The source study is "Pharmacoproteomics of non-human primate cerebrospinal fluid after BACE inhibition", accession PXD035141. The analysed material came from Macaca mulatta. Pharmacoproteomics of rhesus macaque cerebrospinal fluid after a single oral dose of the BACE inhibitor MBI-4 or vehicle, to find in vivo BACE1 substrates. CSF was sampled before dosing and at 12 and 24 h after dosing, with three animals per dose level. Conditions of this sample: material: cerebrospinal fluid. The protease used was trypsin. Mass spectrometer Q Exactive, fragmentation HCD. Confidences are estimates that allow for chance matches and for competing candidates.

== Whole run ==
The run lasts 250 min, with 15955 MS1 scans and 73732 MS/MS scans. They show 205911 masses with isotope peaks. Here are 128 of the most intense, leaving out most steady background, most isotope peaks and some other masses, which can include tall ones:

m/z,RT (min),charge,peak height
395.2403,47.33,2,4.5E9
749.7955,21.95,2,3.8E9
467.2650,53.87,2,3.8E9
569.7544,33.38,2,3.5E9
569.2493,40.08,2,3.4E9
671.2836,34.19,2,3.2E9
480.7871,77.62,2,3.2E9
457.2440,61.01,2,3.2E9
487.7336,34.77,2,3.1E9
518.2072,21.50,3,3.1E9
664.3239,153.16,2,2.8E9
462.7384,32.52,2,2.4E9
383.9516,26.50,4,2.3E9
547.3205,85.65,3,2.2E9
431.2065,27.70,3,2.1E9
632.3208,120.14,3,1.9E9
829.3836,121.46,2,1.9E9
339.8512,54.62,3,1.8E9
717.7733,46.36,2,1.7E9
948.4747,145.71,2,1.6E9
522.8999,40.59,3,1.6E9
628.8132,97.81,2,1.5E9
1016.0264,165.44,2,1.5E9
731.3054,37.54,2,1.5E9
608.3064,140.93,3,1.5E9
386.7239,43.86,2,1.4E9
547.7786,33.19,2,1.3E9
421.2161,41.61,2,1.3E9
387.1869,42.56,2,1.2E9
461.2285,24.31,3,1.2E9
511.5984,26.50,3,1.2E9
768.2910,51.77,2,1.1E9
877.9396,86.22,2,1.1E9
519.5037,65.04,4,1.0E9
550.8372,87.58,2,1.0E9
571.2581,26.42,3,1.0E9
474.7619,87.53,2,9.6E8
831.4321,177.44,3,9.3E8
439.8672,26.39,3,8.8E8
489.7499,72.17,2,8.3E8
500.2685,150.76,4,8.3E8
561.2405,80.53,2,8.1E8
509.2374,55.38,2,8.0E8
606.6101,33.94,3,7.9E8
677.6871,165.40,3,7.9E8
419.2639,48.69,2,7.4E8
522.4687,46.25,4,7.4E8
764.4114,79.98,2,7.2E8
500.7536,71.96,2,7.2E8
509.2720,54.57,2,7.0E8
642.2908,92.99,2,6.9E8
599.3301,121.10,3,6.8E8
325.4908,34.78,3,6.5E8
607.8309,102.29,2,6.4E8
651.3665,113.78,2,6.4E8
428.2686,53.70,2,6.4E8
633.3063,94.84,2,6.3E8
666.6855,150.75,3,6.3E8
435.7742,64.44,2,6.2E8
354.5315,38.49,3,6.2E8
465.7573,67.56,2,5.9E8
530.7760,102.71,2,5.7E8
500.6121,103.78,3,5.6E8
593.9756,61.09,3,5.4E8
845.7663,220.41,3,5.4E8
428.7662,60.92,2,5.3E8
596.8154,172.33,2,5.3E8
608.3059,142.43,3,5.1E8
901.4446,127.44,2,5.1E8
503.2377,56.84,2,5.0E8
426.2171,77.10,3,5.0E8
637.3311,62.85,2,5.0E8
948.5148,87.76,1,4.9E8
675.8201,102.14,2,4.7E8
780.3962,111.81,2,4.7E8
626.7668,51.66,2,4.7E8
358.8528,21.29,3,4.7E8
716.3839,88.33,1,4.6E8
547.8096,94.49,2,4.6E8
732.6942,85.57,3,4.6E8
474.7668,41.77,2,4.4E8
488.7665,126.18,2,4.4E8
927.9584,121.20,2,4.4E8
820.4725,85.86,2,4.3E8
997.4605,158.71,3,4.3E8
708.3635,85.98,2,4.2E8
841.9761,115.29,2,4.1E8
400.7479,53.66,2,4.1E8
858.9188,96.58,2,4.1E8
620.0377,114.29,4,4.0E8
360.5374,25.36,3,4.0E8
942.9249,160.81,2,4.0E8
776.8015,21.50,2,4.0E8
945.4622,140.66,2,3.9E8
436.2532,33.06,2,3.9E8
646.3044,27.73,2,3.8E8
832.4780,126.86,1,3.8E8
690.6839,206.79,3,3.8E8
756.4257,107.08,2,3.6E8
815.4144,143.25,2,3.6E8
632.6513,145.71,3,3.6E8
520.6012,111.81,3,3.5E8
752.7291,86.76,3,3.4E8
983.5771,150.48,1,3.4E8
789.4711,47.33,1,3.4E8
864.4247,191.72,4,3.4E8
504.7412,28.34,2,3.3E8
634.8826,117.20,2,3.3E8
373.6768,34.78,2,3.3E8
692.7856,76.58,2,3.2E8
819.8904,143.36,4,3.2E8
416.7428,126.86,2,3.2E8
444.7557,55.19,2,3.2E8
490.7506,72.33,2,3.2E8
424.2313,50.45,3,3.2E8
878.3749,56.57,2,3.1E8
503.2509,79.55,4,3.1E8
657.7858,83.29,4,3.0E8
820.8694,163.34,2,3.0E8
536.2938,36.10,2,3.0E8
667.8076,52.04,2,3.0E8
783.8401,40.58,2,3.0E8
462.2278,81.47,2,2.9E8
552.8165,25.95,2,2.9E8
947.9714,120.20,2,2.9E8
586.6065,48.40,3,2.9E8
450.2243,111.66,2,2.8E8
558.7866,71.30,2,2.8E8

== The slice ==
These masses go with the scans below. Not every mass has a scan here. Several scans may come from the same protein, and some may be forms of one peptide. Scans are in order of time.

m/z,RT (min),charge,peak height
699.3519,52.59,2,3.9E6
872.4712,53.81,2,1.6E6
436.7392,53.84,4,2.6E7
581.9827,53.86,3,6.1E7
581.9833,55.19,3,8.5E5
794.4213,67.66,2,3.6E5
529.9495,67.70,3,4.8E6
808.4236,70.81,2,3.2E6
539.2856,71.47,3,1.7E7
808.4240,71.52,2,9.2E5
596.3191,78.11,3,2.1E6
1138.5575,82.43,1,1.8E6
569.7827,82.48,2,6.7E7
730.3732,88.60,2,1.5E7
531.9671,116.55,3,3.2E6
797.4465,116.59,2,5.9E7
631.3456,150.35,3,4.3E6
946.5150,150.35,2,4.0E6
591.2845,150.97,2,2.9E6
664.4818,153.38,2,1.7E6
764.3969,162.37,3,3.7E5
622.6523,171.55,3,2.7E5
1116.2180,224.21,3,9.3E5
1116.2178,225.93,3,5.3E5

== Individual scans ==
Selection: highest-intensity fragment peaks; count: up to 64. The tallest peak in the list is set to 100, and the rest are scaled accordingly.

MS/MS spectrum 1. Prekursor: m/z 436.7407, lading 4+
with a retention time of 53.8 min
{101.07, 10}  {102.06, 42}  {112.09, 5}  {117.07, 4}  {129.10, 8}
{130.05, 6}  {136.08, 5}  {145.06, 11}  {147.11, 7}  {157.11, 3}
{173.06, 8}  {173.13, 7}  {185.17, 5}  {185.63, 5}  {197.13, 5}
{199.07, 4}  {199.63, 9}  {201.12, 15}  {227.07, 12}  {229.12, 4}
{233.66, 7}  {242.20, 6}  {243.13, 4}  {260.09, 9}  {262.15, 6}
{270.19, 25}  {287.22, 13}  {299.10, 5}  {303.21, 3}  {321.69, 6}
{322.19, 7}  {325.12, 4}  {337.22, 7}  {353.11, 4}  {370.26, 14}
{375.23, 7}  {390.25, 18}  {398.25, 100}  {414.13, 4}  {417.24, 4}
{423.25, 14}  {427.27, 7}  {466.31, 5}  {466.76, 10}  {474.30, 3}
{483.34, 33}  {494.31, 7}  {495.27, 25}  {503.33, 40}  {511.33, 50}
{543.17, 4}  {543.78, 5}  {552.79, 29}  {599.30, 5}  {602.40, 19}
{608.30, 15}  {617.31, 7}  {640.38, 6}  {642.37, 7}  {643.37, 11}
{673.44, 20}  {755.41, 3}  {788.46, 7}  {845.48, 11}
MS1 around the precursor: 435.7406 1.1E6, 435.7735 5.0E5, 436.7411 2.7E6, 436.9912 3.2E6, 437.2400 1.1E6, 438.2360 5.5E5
Likeliest peptide: RIQIEDGSGDAVLSRK [near certain, 99%]
Ion assignments: 147.11 [y1], 303.21 [y2], 390.25 [y3], 503.33 [y4], 602.40 [y5], 673.44 [y6], 337.22 [y6 2+], 788.46 [y7], 845.48 [y8], 423.25 [y8 2+], 466.76 [y9 2+], 495.27 [y10 2+], 552.79 [y11 2+], 617.31 [y12 2+], 270.19 [b2], 398.25 [b3], 199.63 [b3 2+], 511.33 [b4], 640.38 [b5], 755.41 [b6], 129.10 [y1-H2O], 543.78 [y11-H2O 2+], 608.30 [y12-H2O 2+], 494.31 [b4-NH3], 242.20 [a2], 370.26 [a3], 483.34 [a4], 117.07 [internal GS-CO], 145.06 [internal GS], 173.06 [internal DG], 173.13 [internal LS-CO], 201.12 [internal LS], 243.13 [internal IE], 260.09 [internal DGS], 101.07 [Imm-Q], 102.06 [Imm-E], 112.09 [Imm-R-NH3]

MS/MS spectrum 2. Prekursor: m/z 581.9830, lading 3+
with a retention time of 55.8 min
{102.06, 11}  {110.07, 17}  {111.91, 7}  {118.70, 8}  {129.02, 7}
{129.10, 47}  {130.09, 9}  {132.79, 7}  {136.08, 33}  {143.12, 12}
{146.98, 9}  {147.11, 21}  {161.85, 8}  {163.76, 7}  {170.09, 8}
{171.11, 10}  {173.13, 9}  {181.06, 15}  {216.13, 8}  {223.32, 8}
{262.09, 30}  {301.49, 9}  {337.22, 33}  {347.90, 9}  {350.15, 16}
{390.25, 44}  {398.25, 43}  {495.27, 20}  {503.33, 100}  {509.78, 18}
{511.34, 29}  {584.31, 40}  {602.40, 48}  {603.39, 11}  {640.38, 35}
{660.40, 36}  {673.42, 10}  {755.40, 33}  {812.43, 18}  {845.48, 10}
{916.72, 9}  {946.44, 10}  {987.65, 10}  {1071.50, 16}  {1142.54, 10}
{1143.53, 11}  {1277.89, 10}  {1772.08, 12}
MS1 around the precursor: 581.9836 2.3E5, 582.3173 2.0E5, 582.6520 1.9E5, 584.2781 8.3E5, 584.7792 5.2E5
Same neutral mass as scan 1, at another charge, but 2 min later. Recurring here: that scan's b6, y1, y3, y4, y5, y6 2+, y8 and y10 2+.
Likeliest peptide: RIQIEDGSGDAVLSRK [near certain, 99%]
Ion assignments: 147.11 [y1], 390.25 [y3], 503.33 [y4], 602.40 [y5], 337.22 [y6 2+], 845.48 [y8], 495.27 [y10 2+], 398.25 [b3], 511.34 [b4], 640.38 [b5], 755.40 [b6], 812.43 [b7], 1071.50 [b10], 1142.54 [b11], 129.10 [y1-H2O], 130.09 [y1-NH3], 143.12 [internal AV-CO], 171.11 [internal AV], 102.06 [Imm-E]

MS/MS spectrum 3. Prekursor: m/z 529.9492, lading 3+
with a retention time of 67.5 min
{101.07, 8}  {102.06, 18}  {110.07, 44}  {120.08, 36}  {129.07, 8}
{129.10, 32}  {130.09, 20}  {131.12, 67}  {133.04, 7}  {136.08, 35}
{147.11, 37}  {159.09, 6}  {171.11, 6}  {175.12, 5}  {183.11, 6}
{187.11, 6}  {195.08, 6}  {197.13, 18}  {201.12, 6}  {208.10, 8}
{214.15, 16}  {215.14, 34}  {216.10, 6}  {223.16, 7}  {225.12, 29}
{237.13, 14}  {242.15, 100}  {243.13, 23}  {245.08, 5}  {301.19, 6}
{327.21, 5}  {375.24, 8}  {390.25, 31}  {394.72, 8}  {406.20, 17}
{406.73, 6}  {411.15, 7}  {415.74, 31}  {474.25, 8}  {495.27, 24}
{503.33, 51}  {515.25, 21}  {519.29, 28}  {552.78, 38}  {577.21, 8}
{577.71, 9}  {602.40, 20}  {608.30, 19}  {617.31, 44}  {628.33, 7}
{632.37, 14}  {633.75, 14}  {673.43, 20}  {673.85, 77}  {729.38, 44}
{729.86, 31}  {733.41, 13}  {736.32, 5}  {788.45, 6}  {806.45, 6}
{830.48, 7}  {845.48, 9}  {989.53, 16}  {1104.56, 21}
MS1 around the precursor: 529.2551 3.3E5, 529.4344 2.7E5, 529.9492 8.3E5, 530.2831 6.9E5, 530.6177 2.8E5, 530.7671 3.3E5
Compared with scan 2, the neutral mass is about 156.10 Da lighter. The peaks in common include that scan's y1, y3, y4, y5, y8 and y10 2+. Shifted by that mass: that scan's b3 to 242.15 (b2 here).
Likeliest peptide: IQIEDGSGDAVLSRK [near certain, 99%]
Ion assignments: 147.11 [y1], 390.25 [y3], 503.33 [y4], 602.40 [y5], 673.43 [y6], 845.48 [y8], 989.53 [y10], 495.27 [y10 2+], 1104.56 [y11], 552.78 [y11 2+], 617.31 [y12 2+], 673.85 [y13 2+], 242.15 [b2], 129.10 [y1-H2O], 130.09 [y1-NH3], 608.30 [y12-H2O 2+], 729.38 [y14-NH3 2+], 225.12 [b2-NH3], 214.15 [a2], 171.11 [internal AV], 183.11 [internal LS-H2O], 201.12 [internal LS], 215.14 [internal IE-CO], 243.13 [internal IE], 245.08 [internal ED], 101.07 [Imm-Q], 102.06 [Imm-E]
Likely also present: DDPTLLSSGR, charge 2, m/z 530.77; its peaks: 175.12 [y1], 406.20 [y4], 519.29 [y5], 632.37 [y6], 830.48 [y8]

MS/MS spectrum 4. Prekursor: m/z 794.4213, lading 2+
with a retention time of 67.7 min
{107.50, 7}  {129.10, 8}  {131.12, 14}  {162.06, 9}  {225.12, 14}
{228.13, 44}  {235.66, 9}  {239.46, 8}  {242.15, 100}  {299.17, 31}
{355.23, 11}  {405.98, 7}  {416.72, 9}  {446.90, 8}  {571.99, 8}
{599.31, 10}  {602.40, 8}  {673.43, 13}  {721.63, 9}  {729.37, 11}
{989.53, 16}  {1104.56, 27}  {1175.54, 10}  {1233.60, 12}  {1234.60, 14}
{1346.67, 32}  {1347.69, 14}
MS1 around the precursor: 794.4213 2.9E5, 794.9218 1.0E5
Same neutral mass as scan 3, at another charge and at about the same time. Recurring here: scan 3's b2, y5, y6, y10 and y11.
Likeliest peptide: IQIEDGSGDAVLSRK [very likely, 90%]
Ion assignments: 602.40 [y5], 673.43 [y6], 989.53 [y10], 1104.56 [y11], 1233.60 [y12], 1346.67 [y13], 242.15 [b2], 355.23 [b3], 599.31 [b5], 129.10 [y1-H2O], 729.37 [y14-NH3 2+], 225.12 [b2-NH3], 1234.60 [y12 M+1]

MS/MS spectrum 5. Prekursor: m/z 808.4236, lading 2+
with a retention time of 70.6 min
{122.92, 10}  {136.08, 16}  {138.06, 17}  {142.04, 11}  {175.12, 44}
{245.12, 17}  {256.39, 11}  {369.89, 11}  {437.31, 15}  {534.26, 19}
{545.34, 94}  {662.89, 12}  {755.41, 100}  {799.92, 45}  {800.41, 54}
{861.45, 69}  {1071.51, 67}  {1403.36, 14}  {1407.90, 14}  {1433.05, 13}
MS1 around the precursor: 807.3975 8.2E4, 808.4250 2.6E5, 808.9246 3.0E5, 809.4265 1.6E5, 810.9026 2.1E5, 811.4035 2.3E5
Likeliest peptide: RIQIEDGSGDAVLSR [toss-up, 60%]
Ion assignments: 175.12 [y1], 545.34 [y5], 861.45 [y9], 755.41 [b6], 1071.51 [b10], 245.12 [y2-NH3], 799.92 [precursor-NH3 2+], 800.41 [precursor-NH3 2+ M+1]

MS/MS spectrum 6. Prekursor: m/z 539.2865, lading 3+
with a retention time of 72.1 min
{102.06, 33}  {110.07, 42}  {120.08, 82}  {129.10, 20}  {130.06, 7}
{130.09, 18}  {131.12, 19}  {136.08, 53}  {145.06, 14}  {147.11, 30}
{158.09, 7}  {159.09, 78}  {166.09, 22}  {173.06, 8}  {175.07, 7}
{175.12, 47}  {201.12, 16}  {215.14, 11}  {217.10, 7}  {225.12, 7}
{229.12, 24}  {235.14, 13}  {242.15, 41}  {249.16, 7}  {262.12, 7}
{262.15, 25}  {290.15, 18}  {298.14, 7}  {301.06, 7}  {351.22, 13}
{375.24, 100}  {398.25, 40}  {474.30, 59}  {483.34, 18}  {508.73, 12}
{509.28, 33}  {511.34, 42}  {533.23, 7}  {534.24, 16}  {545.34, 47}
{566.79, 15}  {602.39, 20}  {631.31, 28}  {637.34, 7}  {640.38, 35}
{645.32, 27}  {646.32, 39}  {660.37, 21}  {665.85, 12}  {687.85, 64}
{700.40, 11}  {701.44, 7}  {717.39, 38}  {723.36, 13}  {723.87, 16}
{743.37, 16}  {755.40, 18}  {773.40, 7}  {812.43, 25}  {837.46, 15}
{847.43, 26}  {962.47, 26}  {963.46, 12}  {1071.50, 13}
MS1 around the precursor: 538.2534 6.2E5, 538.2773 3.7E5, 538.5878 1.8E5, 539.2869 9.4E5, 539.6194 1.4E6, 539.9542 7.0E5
Relative to scan 2, this peptide measures about 128.09 Da lighter. The peaks in common include scan 2's b3, b4, b5, b6, b7 and b10. Moved by the same mass: that scan's y3 to 262.15 (y2 here), y4 to 375.24 (y3 here), y5 to 474.30 (y4 here), y8 to 717.39 (y7 here).
Likeliest peptide: RIQIEDGSGDAVLSR [near certain, 99%]
Ion assignments: 175.12 [y1], 262.15 [y2], 375.24 [y3], 474.30 [y4], 545.34 [y5], 660.37 [y6], 717.39 [y7], 398.25 [b3], 511.34 [b4], 640.38 [b5], 755.40 [b6], 812.43 [b7], 1071.50 [b10], 158.09 [y1-NH3], 483.34 [a4], 102.06 [Imm-E]

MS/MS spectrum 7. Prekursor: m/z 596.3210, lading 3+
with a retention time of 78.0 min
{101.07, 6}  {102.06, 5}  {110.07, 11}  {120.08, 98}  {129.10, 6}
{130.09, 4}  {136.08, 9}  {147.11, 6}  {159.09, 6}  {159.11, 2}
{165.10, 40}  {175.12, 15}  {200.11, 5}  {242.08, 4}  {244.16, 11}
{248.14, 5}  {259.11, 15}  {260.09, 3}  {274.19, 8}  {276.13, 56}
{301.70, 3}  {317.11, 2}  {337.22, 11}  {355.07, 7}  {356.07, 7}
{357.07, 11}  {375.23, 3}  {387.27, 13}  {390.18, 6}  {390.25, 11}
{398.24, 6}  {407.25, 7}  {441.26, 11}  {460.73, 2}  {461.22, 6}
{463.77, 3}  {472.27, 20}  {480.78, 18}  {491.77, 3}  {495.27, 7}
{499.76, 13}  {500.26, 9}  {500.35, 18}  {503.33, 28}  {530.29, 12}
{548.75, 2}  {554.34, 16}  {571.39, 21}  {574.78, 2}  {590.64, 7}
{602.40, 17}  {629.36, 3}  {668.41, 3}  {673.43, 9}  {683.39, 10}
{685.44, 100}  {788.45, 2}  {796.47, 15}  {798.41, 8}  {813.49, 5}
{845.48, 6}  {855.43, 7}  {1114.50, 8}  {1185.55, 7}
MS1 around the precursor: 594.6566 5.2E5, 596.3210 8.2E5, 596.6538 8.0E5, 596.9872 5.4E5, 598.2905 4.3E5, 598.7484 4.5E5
Relative to scan 1, this peptide measures about 43.01 Da heavier. The peaks in common include that scan's y3, y4, y5, y6, y6 2+, y7, y8 and y10 2+. Shifted by that mass: scan 1's b3 to 441.26, b4 to 554.34, b5 to 683.39, b6 to 798.41.
Likeliest peptide: (carb)-RIQIEDGSGDAVLSRK [likely, 80%]
Ion assignments: 147.11 [y1], 390.25 [y3], 503.33 [y4], 602.40 [y5], 301.70 [y5 2+], 673.43 [y6], 337.22 [y6 2+], 788.45 [y7], 845.48 [y8], 495.27 [y10 2+], 200.11 [b1], 441.26 [b3], 554.34 [b4], 683.39 [b5], 798.41 [b6], 855.43 [b7], 1114.50 [b10], 1185.55 [b11], 129.10 [y1-H2O], 130.09 [y1-NH3], 548.75 [b10-H2O 2+], 590.64 [precursor-NH3 3+], 242.08 [internal DGS-H2O], 260.09 [internal DGS], 317.11 [internal DGSG], 101.07 [Imm-Q], 102.06 [Imm-E]

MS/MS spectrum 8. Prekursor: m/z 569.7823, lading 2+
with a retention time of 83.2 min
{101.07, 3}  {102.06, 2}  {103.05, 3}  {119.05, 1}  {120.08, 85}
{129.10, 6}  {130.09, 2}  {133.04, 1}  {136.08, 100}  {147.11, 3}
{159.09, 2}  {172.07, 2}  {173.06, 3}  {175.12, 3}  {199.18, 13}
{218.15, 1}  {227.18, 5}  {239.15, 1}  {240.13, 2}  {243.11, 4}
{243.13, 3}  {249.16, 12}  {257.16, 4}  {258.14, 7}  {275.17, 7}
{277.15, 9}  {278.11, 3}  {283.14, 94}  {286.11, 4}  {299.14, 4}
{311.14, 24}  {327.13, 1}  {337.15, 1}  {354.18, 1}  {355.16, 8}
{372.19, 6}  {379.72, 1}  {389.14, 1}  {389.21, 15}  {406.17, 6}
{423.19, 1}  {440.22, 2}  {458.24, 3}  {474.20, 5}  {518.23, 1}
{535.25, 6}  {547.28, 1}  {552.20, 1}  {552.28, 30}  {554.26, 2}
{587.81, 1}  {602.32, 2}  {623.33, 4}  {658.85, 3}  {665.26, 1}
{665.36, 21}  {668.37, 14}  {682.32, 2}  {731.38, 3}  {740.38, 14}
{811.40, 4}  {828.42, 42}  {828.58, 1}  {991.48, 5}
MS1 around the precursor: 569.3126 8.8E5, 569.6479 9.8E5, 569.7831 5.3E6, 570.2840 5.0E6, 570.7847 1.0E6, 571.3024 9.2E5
Likeliest peptide: FYYIYNQK [near certain, 99%]
Ion assignments: 147.11 [y1], 275.17 [y2], 389.21 [y3], 552.28 [y4], 665.36 [y5], 828.42 [y6], 311.14 [b2], 474.20 [b3], 129.10 [y1-H2O], 130.09 [y1-NH3], 257.16 [y2-H2O], 258.14 [y2-NH3], 372.19 [y3-NH3], 535.25 [y4-NH3], 811.40 [y6-NH3], 283.14 [a2], 243.11 [internal NQ], 249.16 [internal YI-CO], 277.15 [internal YI], 278.11 [internal YN], 299.14 [internal YY-CO], 327.13 [internal YY], 406.17 [internal YNQ], 440.22 [internal YYI], 554.26 [internal YIYN], 101.07 [Imm-Q], 120.08 [Imm-F], 136.08 [Imm-Y]

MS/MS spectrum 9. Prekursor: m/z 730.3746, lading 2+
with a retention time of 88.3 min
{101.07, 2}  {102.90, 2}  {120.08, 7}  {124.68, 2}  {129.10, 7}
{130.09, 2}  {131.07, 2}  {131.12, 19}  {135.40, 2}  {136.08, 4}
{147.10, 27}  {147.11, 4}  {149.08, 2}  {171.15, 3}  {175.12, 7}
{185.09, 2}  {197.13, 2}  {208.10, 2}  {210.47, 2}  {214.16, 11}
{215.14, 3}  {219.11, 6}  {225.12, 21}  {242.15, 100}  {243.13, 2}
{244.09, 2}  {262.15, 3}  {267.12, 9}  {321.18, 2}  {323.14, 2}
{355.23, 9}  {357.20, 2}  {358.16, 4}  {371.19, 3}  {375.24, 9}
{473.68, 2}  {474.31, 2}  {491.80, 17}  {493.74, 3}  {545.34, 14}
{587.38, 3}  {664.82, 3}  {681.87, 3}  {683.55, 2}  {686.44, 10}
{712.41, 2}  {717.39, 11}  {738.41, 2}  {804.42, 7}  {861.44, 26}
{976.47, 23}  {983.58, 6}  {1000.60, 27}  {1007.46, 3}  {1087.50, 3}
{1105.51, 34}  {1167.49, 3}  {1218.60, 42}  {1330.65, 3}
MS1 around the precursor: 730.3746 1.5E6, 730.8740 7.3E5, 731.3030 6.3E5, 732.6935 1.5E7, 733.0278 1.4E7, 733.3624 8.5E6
Compared with scan 3, this peptide measures about 128.09 Da lighter. Shared peaks include that scan's b2. Moved by the same mass: that scan's y3 to 262.15 (y2 here), y4 to 375.24 (y3 here), y6 to 545.34 (y5 here), y8 to 717.39 (y7 here), y10 to 861.44 (y9 here).
Likeliest peptide: IQIEDGSGDAVLSR [near certain, 99%]
Ion assignments: 175.12 [y1], 262.15 [y2], 375.24 [y3], 545.34 [y5], 717.39 [y7], 804.42 [y8], 861.44 [y9], 976.47 [y10], 1105.51 [y11], 1218.60 [y12], 242.15 [b2], 355.23 [b3], 1087.50 [y11-H2O], 664.82 [y13-H2O 2+], 225.12 [b2-NH3], 214.16 [a2], 215.14 [internal IE-CO], 243.13 [internal IE], 244.09 [internal GDA], 358.16 [internal IED], 371.19 [internal QIE], 101.07 [Imm-Q]

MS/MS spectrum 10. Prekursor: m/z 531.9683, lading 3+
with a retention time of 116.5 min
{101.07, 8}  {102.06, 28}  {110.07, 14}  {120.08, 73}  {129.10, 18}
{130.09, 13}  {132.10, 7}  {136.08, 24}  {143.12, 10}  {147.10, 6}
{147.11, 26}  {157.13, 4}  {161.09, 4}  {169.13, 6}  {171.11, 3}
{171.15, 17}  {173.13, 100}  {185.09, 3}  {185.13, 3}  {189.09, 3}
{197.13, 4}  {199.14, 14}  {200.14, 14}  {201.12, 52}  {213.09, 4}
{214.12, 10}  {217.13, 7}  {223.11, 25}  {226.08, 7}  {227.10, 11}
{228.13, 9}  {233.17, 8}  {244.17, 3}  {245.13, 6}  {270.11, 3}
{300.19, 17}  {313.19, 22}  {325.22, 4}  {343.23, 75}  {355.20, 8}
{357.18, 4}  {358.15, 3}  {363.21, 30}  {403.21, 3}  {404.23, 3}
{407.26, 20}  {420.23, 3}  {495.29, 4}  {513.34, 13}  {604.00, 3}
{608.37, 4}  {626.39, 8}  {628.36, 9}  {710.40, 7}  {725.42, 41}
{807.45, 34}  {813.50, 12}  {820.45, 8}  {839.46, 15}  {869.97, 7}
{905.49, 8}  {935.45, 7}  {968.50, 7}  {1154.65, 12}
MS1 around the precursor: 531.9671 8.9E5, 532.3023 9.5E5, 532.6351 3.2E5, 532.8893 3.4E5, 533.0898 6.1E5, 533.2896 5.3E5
Likeliest peptide: TVVVNIENPDGIPVK [near certain, 99%]
Ion assignments: 147.11 [y1], 343.23 [y3], 513.34 [y5], 628.36 [y6], 725.42 [y7], 363.21 [y7 2+], 839.46 [y8], 420.23 [y8 2+], 968.50 [y9], 201.12 [b2], 300.19 [b3], 626.39 [b6], 129.10 [y1-H2O], 130.09 [y1-NH3], 325.22 [y3-H2O], 495.29 [b5-H2O], 608.37 [b6-H2O], 173.13 [a2], 143.12 [internal GI-CO], 169.13 [internal PV-CO], 171.11 [internal GI], 171.15 [internal VV-CO], 185.09 [internal PD-CO], 197.13 [internal PV], 199.14 [internal VV], 200.14 [internal NI-CO], 213.09 [internal PD], 214.12 [internal VN], 228.13 [internal NI], 270.11 [internal PDG], 313.19 [internal VVN], 357.18 [internal NIE], 102.06 [Imm-E]

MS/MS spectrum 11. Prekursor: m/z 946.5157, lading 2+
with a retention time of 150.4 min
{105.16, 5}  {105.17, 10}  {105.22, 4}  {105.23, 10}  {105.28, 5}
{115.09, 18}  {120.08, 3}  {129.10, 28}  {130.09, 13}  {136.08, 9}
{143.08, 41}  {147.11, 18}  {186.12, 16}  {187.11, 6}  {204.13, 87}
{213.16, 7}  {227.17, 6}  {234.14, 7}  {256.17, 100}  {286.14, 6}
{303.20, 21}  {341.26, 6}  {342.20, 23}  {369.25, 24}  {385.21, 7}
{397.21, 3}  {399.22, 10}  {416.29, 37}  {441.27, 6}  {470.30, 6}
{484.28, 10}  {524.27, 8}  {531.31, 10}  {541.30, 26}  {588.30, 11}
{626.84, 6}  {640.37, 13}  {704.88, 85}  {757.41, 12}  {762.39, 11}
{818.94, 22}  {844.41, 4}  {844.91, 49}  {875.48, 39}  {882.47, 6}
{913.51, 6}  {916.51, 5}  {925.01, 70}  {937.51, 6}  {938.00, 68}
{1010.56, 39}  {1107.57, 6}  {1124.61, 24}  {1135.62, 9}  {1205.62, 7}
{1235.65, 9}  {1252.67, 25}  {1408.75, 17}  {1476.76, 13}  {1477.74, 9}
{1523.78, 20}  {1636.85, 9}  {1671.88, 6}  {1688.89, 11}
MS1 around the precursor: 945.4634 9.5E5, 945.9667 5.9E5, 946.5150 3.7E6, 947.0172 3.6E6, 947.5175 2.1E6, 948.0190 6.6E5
Likeliest peptide: (carb)-VLLDGVQNPRPEDLVGK [very likely, 90%]
Ion assignments: 147.11 [y1], 204.13 [y2], 303.20 [y3], 416.29 [y4], 531.31 [y5], 757.41 [y7], 913.51 [y8], 1010.56 [y9], 1124.61 [y10], 1252.67 [y11], 626.84 [y11 2+], 1408.75 [y13], 704.88 [y13 2+], 1523.78 [y14], 762.39 [y14 2+], 818.94 [y15 2+], 875.48 [y16 2+], 143.08 [b1], 256.17 [b2], 369.25 [b3], 484.28 [b4], 541.30 [b5], 640.37 [b6], 882.47 [b8], 1135.62 [b10], 1688.89 [b15], 129.10 [y1-H2O], 130.09 [y1-NH3], 186.12 [y2-H2O], 187.11 [y2-NH3], 1107.57 [y10-NH3], 1235.65 [y11-NH3], 1671.88 [b15-NH3], 115.09 [a1], 341.26 [a3], 937.51 [precursor-H2O 2+], 938.00 [precursor-NH3 2+], 213.16 [internal LV], 227.17 [internal LL], 286.14 [internal LDG], 342.20 [internal LLD], 385.21 [internal LDGV], 399.22 [internal LLDG]

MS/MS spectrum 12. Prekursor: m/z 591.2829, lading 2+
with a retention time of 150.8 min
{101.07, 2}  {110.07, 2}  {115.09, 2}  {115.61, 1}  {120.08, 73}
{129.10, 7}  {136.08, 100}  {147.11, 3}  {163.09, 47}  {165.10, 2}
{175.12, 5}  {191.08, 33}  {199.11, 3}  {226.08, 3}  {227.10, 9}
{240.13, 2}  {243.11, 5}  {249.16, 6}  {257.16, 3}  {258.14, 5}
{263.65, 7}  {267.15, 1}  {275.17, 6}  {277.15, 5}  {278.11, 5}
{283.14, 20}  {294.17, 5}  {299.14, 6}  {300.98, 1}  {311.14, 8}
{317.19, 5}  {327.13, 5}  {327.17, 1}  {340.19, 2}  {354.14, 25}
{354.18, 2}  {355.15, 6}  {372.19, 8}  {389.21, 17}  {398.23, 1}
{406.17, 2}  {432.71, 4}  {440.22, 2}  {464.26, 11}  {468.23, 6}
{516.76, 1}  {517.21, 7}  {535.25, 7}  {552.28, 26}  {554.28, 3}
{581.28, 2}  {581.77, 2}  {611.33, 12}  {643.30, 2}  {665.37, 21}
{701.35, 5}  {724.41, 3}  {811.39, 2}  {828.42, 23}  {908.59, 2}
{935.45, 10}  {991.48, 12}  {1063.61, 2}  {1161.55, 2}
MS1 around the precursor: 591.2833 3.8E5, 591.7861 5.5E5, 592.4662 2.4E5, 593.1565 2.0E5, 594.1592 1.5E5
Relative to scan 8, this peptide measures about 43.00 Da heavier. The peaks in common include scan 8's y1, y2, y3, y4, y5 and y6. Shifted by that mass: that scan's b2 to 354.14, b3 to 517.21.
Likeliest peptide: (carb)-FYYIYNQK [very likely, 90%]
Ion assignments: 147.11 [y1], 275.17 [y2], 389.21 [y3], 552.28 [y4], 665.37 [y5], 828.42 [y6], 991.48 [y7], 191.08 [b1], 354.14 [b2], 517.21 [b3], 129.10 [y1-H2O], 257.16 [y2-H2O], 258.14 [y2-NH3], 372.19 [y3-NH3], 535.25 [y4-NH3], 811.39 [y6-NH3], 163.09 [a1], 243.11 [internal NQ], 249.16 [internal YI-CO], 277.15 [internal YI], 278.11 [internal YN], 299.14 [internal YY-CO], 327.13 [internal YY], 406.17 [internal YNQ], 440.22 [internal YYI], 101.07 [Imm-Q], 120.08 [Imm-F], 136.08 [Imm-Y]

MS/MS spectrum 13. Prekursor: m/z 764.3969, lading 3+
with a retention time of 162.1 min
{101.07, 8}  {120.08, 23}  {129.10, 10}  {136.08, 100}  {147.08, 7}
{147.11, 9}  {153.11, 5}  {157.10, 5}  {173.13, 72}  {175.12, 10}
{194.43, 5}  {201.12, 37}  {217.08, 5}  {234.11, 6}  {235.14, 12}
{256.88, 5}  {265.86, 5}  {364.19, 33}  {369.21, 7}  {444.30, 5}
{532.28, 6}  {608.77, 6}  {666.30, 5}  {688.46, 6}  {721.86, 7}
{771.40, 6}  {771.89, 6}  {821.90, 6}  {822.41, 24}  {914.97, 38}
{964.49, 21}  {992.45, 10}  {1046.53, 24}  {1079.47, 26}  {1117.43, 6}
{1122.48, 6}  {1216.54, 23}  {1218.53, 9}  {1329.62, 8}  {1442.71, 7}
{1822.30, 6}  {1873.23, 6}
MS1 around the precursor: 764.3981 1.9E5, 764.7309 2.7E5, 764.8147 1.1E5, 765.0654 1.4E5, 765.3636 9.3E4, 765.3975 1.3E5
Likeliest peptide: SLYVSVTVILHSGSDMVQAER [near certain, 99%]
Ion assignments: 175.12 [y1], 992.45 [y9], 1079.47 [y10], 1216.54 [y11], 608.77 [y11 2+], 1329.62 [y12], 1442.71 [y13], 721.86 [y13 2+], 914.97 [y17 2+], 964.49 [y18 2+], 201.12 [b2], 364.19 [b3], 532.28 [b5-H2O], 173.13 [a2], 101.07 [Imm-Q], 136.08 [Imm-Y]

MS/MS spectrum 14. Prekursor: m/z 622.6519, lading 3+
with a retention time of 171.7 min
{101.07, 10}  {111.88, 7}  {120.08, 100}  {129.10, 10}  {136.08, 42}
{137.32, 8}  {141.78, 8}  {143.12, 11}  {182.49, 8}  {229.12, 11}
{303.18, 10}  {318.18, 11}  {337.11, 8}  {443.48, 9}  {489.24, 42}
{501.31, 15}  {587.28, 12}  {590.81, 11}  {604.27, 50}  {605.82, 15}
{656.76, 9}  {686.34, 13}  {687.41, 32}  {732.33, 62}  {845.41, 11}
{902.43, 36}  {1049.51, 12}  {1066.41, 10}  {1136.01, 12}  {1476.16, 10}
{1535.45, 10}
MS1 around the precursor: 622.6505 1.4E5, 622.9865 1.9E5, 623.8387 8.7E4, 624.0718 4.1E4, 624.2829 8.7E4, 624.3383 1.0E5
Likeliest peptide: VEGTAFVIFGIQDGEQR [near certain, 99%]
Ion assignments: 303.18 [y2], 489.24 [y4], 604.27 [y5], 732.33 [y6], 845.41 [y7], 902.43 [y8], 1049.51 [y9], 229.12 [b2], 587.28 [b6-H2O], 686.34 [b7-H2O], 318.18 [internal AFV], 101.07 [Imm-Q], 120.08 [Imm-F]

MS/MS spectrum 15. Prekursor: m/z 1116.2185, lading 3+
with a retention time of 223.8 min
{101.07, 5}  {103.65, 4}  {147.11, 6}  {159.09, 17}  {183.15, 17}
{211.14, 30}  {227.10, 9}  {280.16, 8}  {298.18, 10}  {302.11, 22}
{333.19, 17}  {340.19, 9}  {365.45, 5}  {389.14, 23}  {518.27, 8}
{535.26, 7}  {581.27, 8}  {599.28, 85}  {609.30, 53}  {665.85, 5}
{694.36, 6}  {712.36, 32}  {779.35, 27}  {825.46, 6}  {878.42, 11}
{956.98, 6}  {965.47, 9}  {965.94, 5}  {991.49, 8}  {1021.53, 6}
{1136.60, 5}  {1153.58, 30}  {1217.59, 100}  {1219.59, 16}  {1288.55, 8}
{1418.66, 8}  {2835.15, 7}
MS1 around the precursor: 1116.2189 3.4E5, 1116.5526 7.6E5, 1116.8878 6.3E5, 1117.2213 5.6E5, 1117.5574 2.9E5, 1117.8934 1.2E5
Likeliest peptide: QDSLSSQNQFGILPLSWDIPELVNM(ox)GQWK [very likely, 90%]
Ion assignments: 147.11 [y1], 333.19 [y2], 518.27 [y4], 779.35 [y6], 878.42 [y7], 991.49 [y8], 1217.59 [y10], 609.30 [y10 2+], 665.85 [y11 2+], 1021.53 [y17 2+], 1418.66 [b13], 1288.55 [b12-NH3], 101.07 [a1], 183.15 [internal LP-CO], 211.14 [internal LP], 227.10 [internal PE], 280.16 [internal PLS-H2O], 298.18 [internal PLS], 302.11 [internal WD], 340.19 [internal IPE], 389.14 [internal SWD], 599.28 [internal PLSWD], 712.36 [internal PLSWDI], 159.09 [Imm-W]

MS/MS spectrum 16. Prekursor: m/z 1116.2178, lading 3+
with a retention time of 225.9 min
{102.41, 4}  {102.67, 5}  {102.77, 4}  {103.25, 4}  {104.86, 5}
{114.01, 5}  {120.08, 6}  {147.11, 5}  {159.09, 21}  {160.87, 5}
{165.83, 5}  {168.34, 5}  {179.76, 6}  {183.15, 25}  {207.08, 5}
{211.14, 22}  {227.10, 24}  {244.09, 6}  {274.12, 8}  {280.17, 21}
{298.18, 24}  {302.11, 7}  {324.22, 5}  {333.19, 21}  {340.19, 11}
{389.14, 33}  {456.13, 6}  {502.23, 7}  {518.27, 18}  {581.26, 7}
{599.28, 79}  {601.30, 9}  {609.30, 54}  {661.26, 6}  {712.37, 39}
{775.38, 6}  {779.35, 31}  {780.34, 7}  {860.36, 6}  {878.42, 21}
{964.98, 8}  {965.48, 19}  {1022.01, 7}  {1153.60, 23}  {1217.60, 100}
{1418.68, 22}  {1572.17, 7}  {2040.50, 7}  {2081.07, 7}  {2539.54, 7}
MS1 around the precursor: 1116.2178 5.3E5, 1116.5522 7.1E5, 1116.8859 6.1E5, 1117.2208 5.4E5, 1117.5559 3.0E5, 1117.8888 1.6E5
The same precursor as scan 15, but 2 min later. The peaks in common include scan 15's b13, y1, y2, y4, y6, y7, y10 and y10 2+.
Likeliest peptide: QDSLSSQNQFGILPLSWDIPELVNM(ox)GQWK [very likely, 90%]
Ion assignments: 147.11 [y1], 333.19 [y2], 518.27 [y4], 779.35 [y6], 878.42 [y7], 1217.60 [y10], 609.30 [y10 2+], 964.98 [y16 2+], 244.09 [b2], 860.36 [b8], 1418.68 [b13], 1153.60 [y10-CH4SO], 183.15 [internal LP-CO], 211.14 [internal LP], 227.10 [internal PE], 274.12 [internal SW], 280.17 [internal PLS-H2O], 298.18 [internal PLS], 302.11 [internal WD], 324.22 [internal ILP], 389.14 [internal SWD], 502.23 [internal LSWD], 599.28 [internal PLSWD], 712.37 [internal PLSWDI], 120.08 [Imm-F], 159.09 [Imm-W]

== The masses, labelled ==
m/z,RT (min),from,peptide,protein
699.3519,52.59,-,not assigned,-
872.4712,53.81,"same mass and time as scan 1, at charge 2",RIQIEDGSGDAVLSRK,Complement C3 (H9EXI6)
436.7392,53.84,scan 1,RIQIEDGSGDAVLSRK,Complement C3 (H9EXI6)
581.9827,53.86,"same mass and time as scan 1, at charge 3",RIQIEDGSGDAVLSRK,Complement C3 (H9EXI6)
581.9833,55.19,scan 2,RIQIEDGSGDAVLSRK,Complement C3 (H9EXI6)
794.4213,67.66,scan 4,IQIEDGSGDAVLSRK,Complement C3 (H9EXI6)
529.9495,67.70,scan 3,IQIEDGSGDAVLSRK,Complement C3 (H9EXI6)
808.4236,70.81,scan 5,RIQIEDGSGDAVLSR (uncertain),"Complement C3 (H9EXI6), if the peptide is right"
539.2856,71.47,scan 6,RIQIEDGSGDAVLSR,Complement C3 (H9EXI6)
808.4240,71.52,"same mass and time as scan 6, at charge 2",RIQIEDGSGDAVLSR,Complement C3 (H9EXI6)
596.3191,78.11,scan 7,(carb)-RIQIEDGSGDAVLSRK (uncertain),"Complement C3 (H9EXI6), if the peptide is right"
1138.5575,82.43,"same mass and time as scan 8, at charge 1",FYYIYNQK,Complement C3 (H9EXI6)
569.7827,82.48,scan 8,FYYIYNQK,Complement C3 (H9EXI6)
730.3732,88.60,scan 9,IQIEDGSGDAVLSR,Complement C3 (H9EXI6)
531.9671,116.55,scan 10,TVVVNIENPDGIPVK,Complement C3 (H9EXI6)
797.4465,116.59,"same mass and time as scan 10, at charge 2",TVVVNIENPDGIPVK,Complement C3 (H9EXI6)
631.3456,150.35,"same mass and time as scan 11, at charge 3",(carb)-VLLDGVQNPRPEDLVGK,Complement C3 (H9EXI6)
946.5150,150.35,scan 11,(carb)-VLLDGVQNPRPEDLVGK,Complement C3 (H9EXI6)
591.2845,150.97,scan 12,(carb)-FYYIYNQK,Complement C3 (H9EXI6)
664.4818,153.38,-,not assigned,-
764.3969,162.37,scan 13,SLYVSVTVILHSGSDMVQAER,Complement C3 (H9EXI6)
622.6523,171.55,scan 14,VEGTAFVIFGIQDGEQR,Complement C3 (H9EXI6)
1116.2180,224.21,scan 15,QDSLSSQNQFGILPLSWDIPELVNM(ox)GQWK,Complement C3 (H9EXI6)
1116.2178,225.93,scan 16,QDSLSSQNQFGILPLSWDIPELVNM(ox)GQWK,Complement C3 (H9EXI6)

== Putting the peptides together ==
- Scans 1, 2, 3, 4, 6, 8, 9, 10, 11, 12, 13, 14, 15 and 16: 10 peptides of Complement C3 (C3, H9EXI6). These scans cover residues 162-205, 242-249, 265-281 and 290-343 of its 1663 residues. Scans 5 and 7 may belong here too.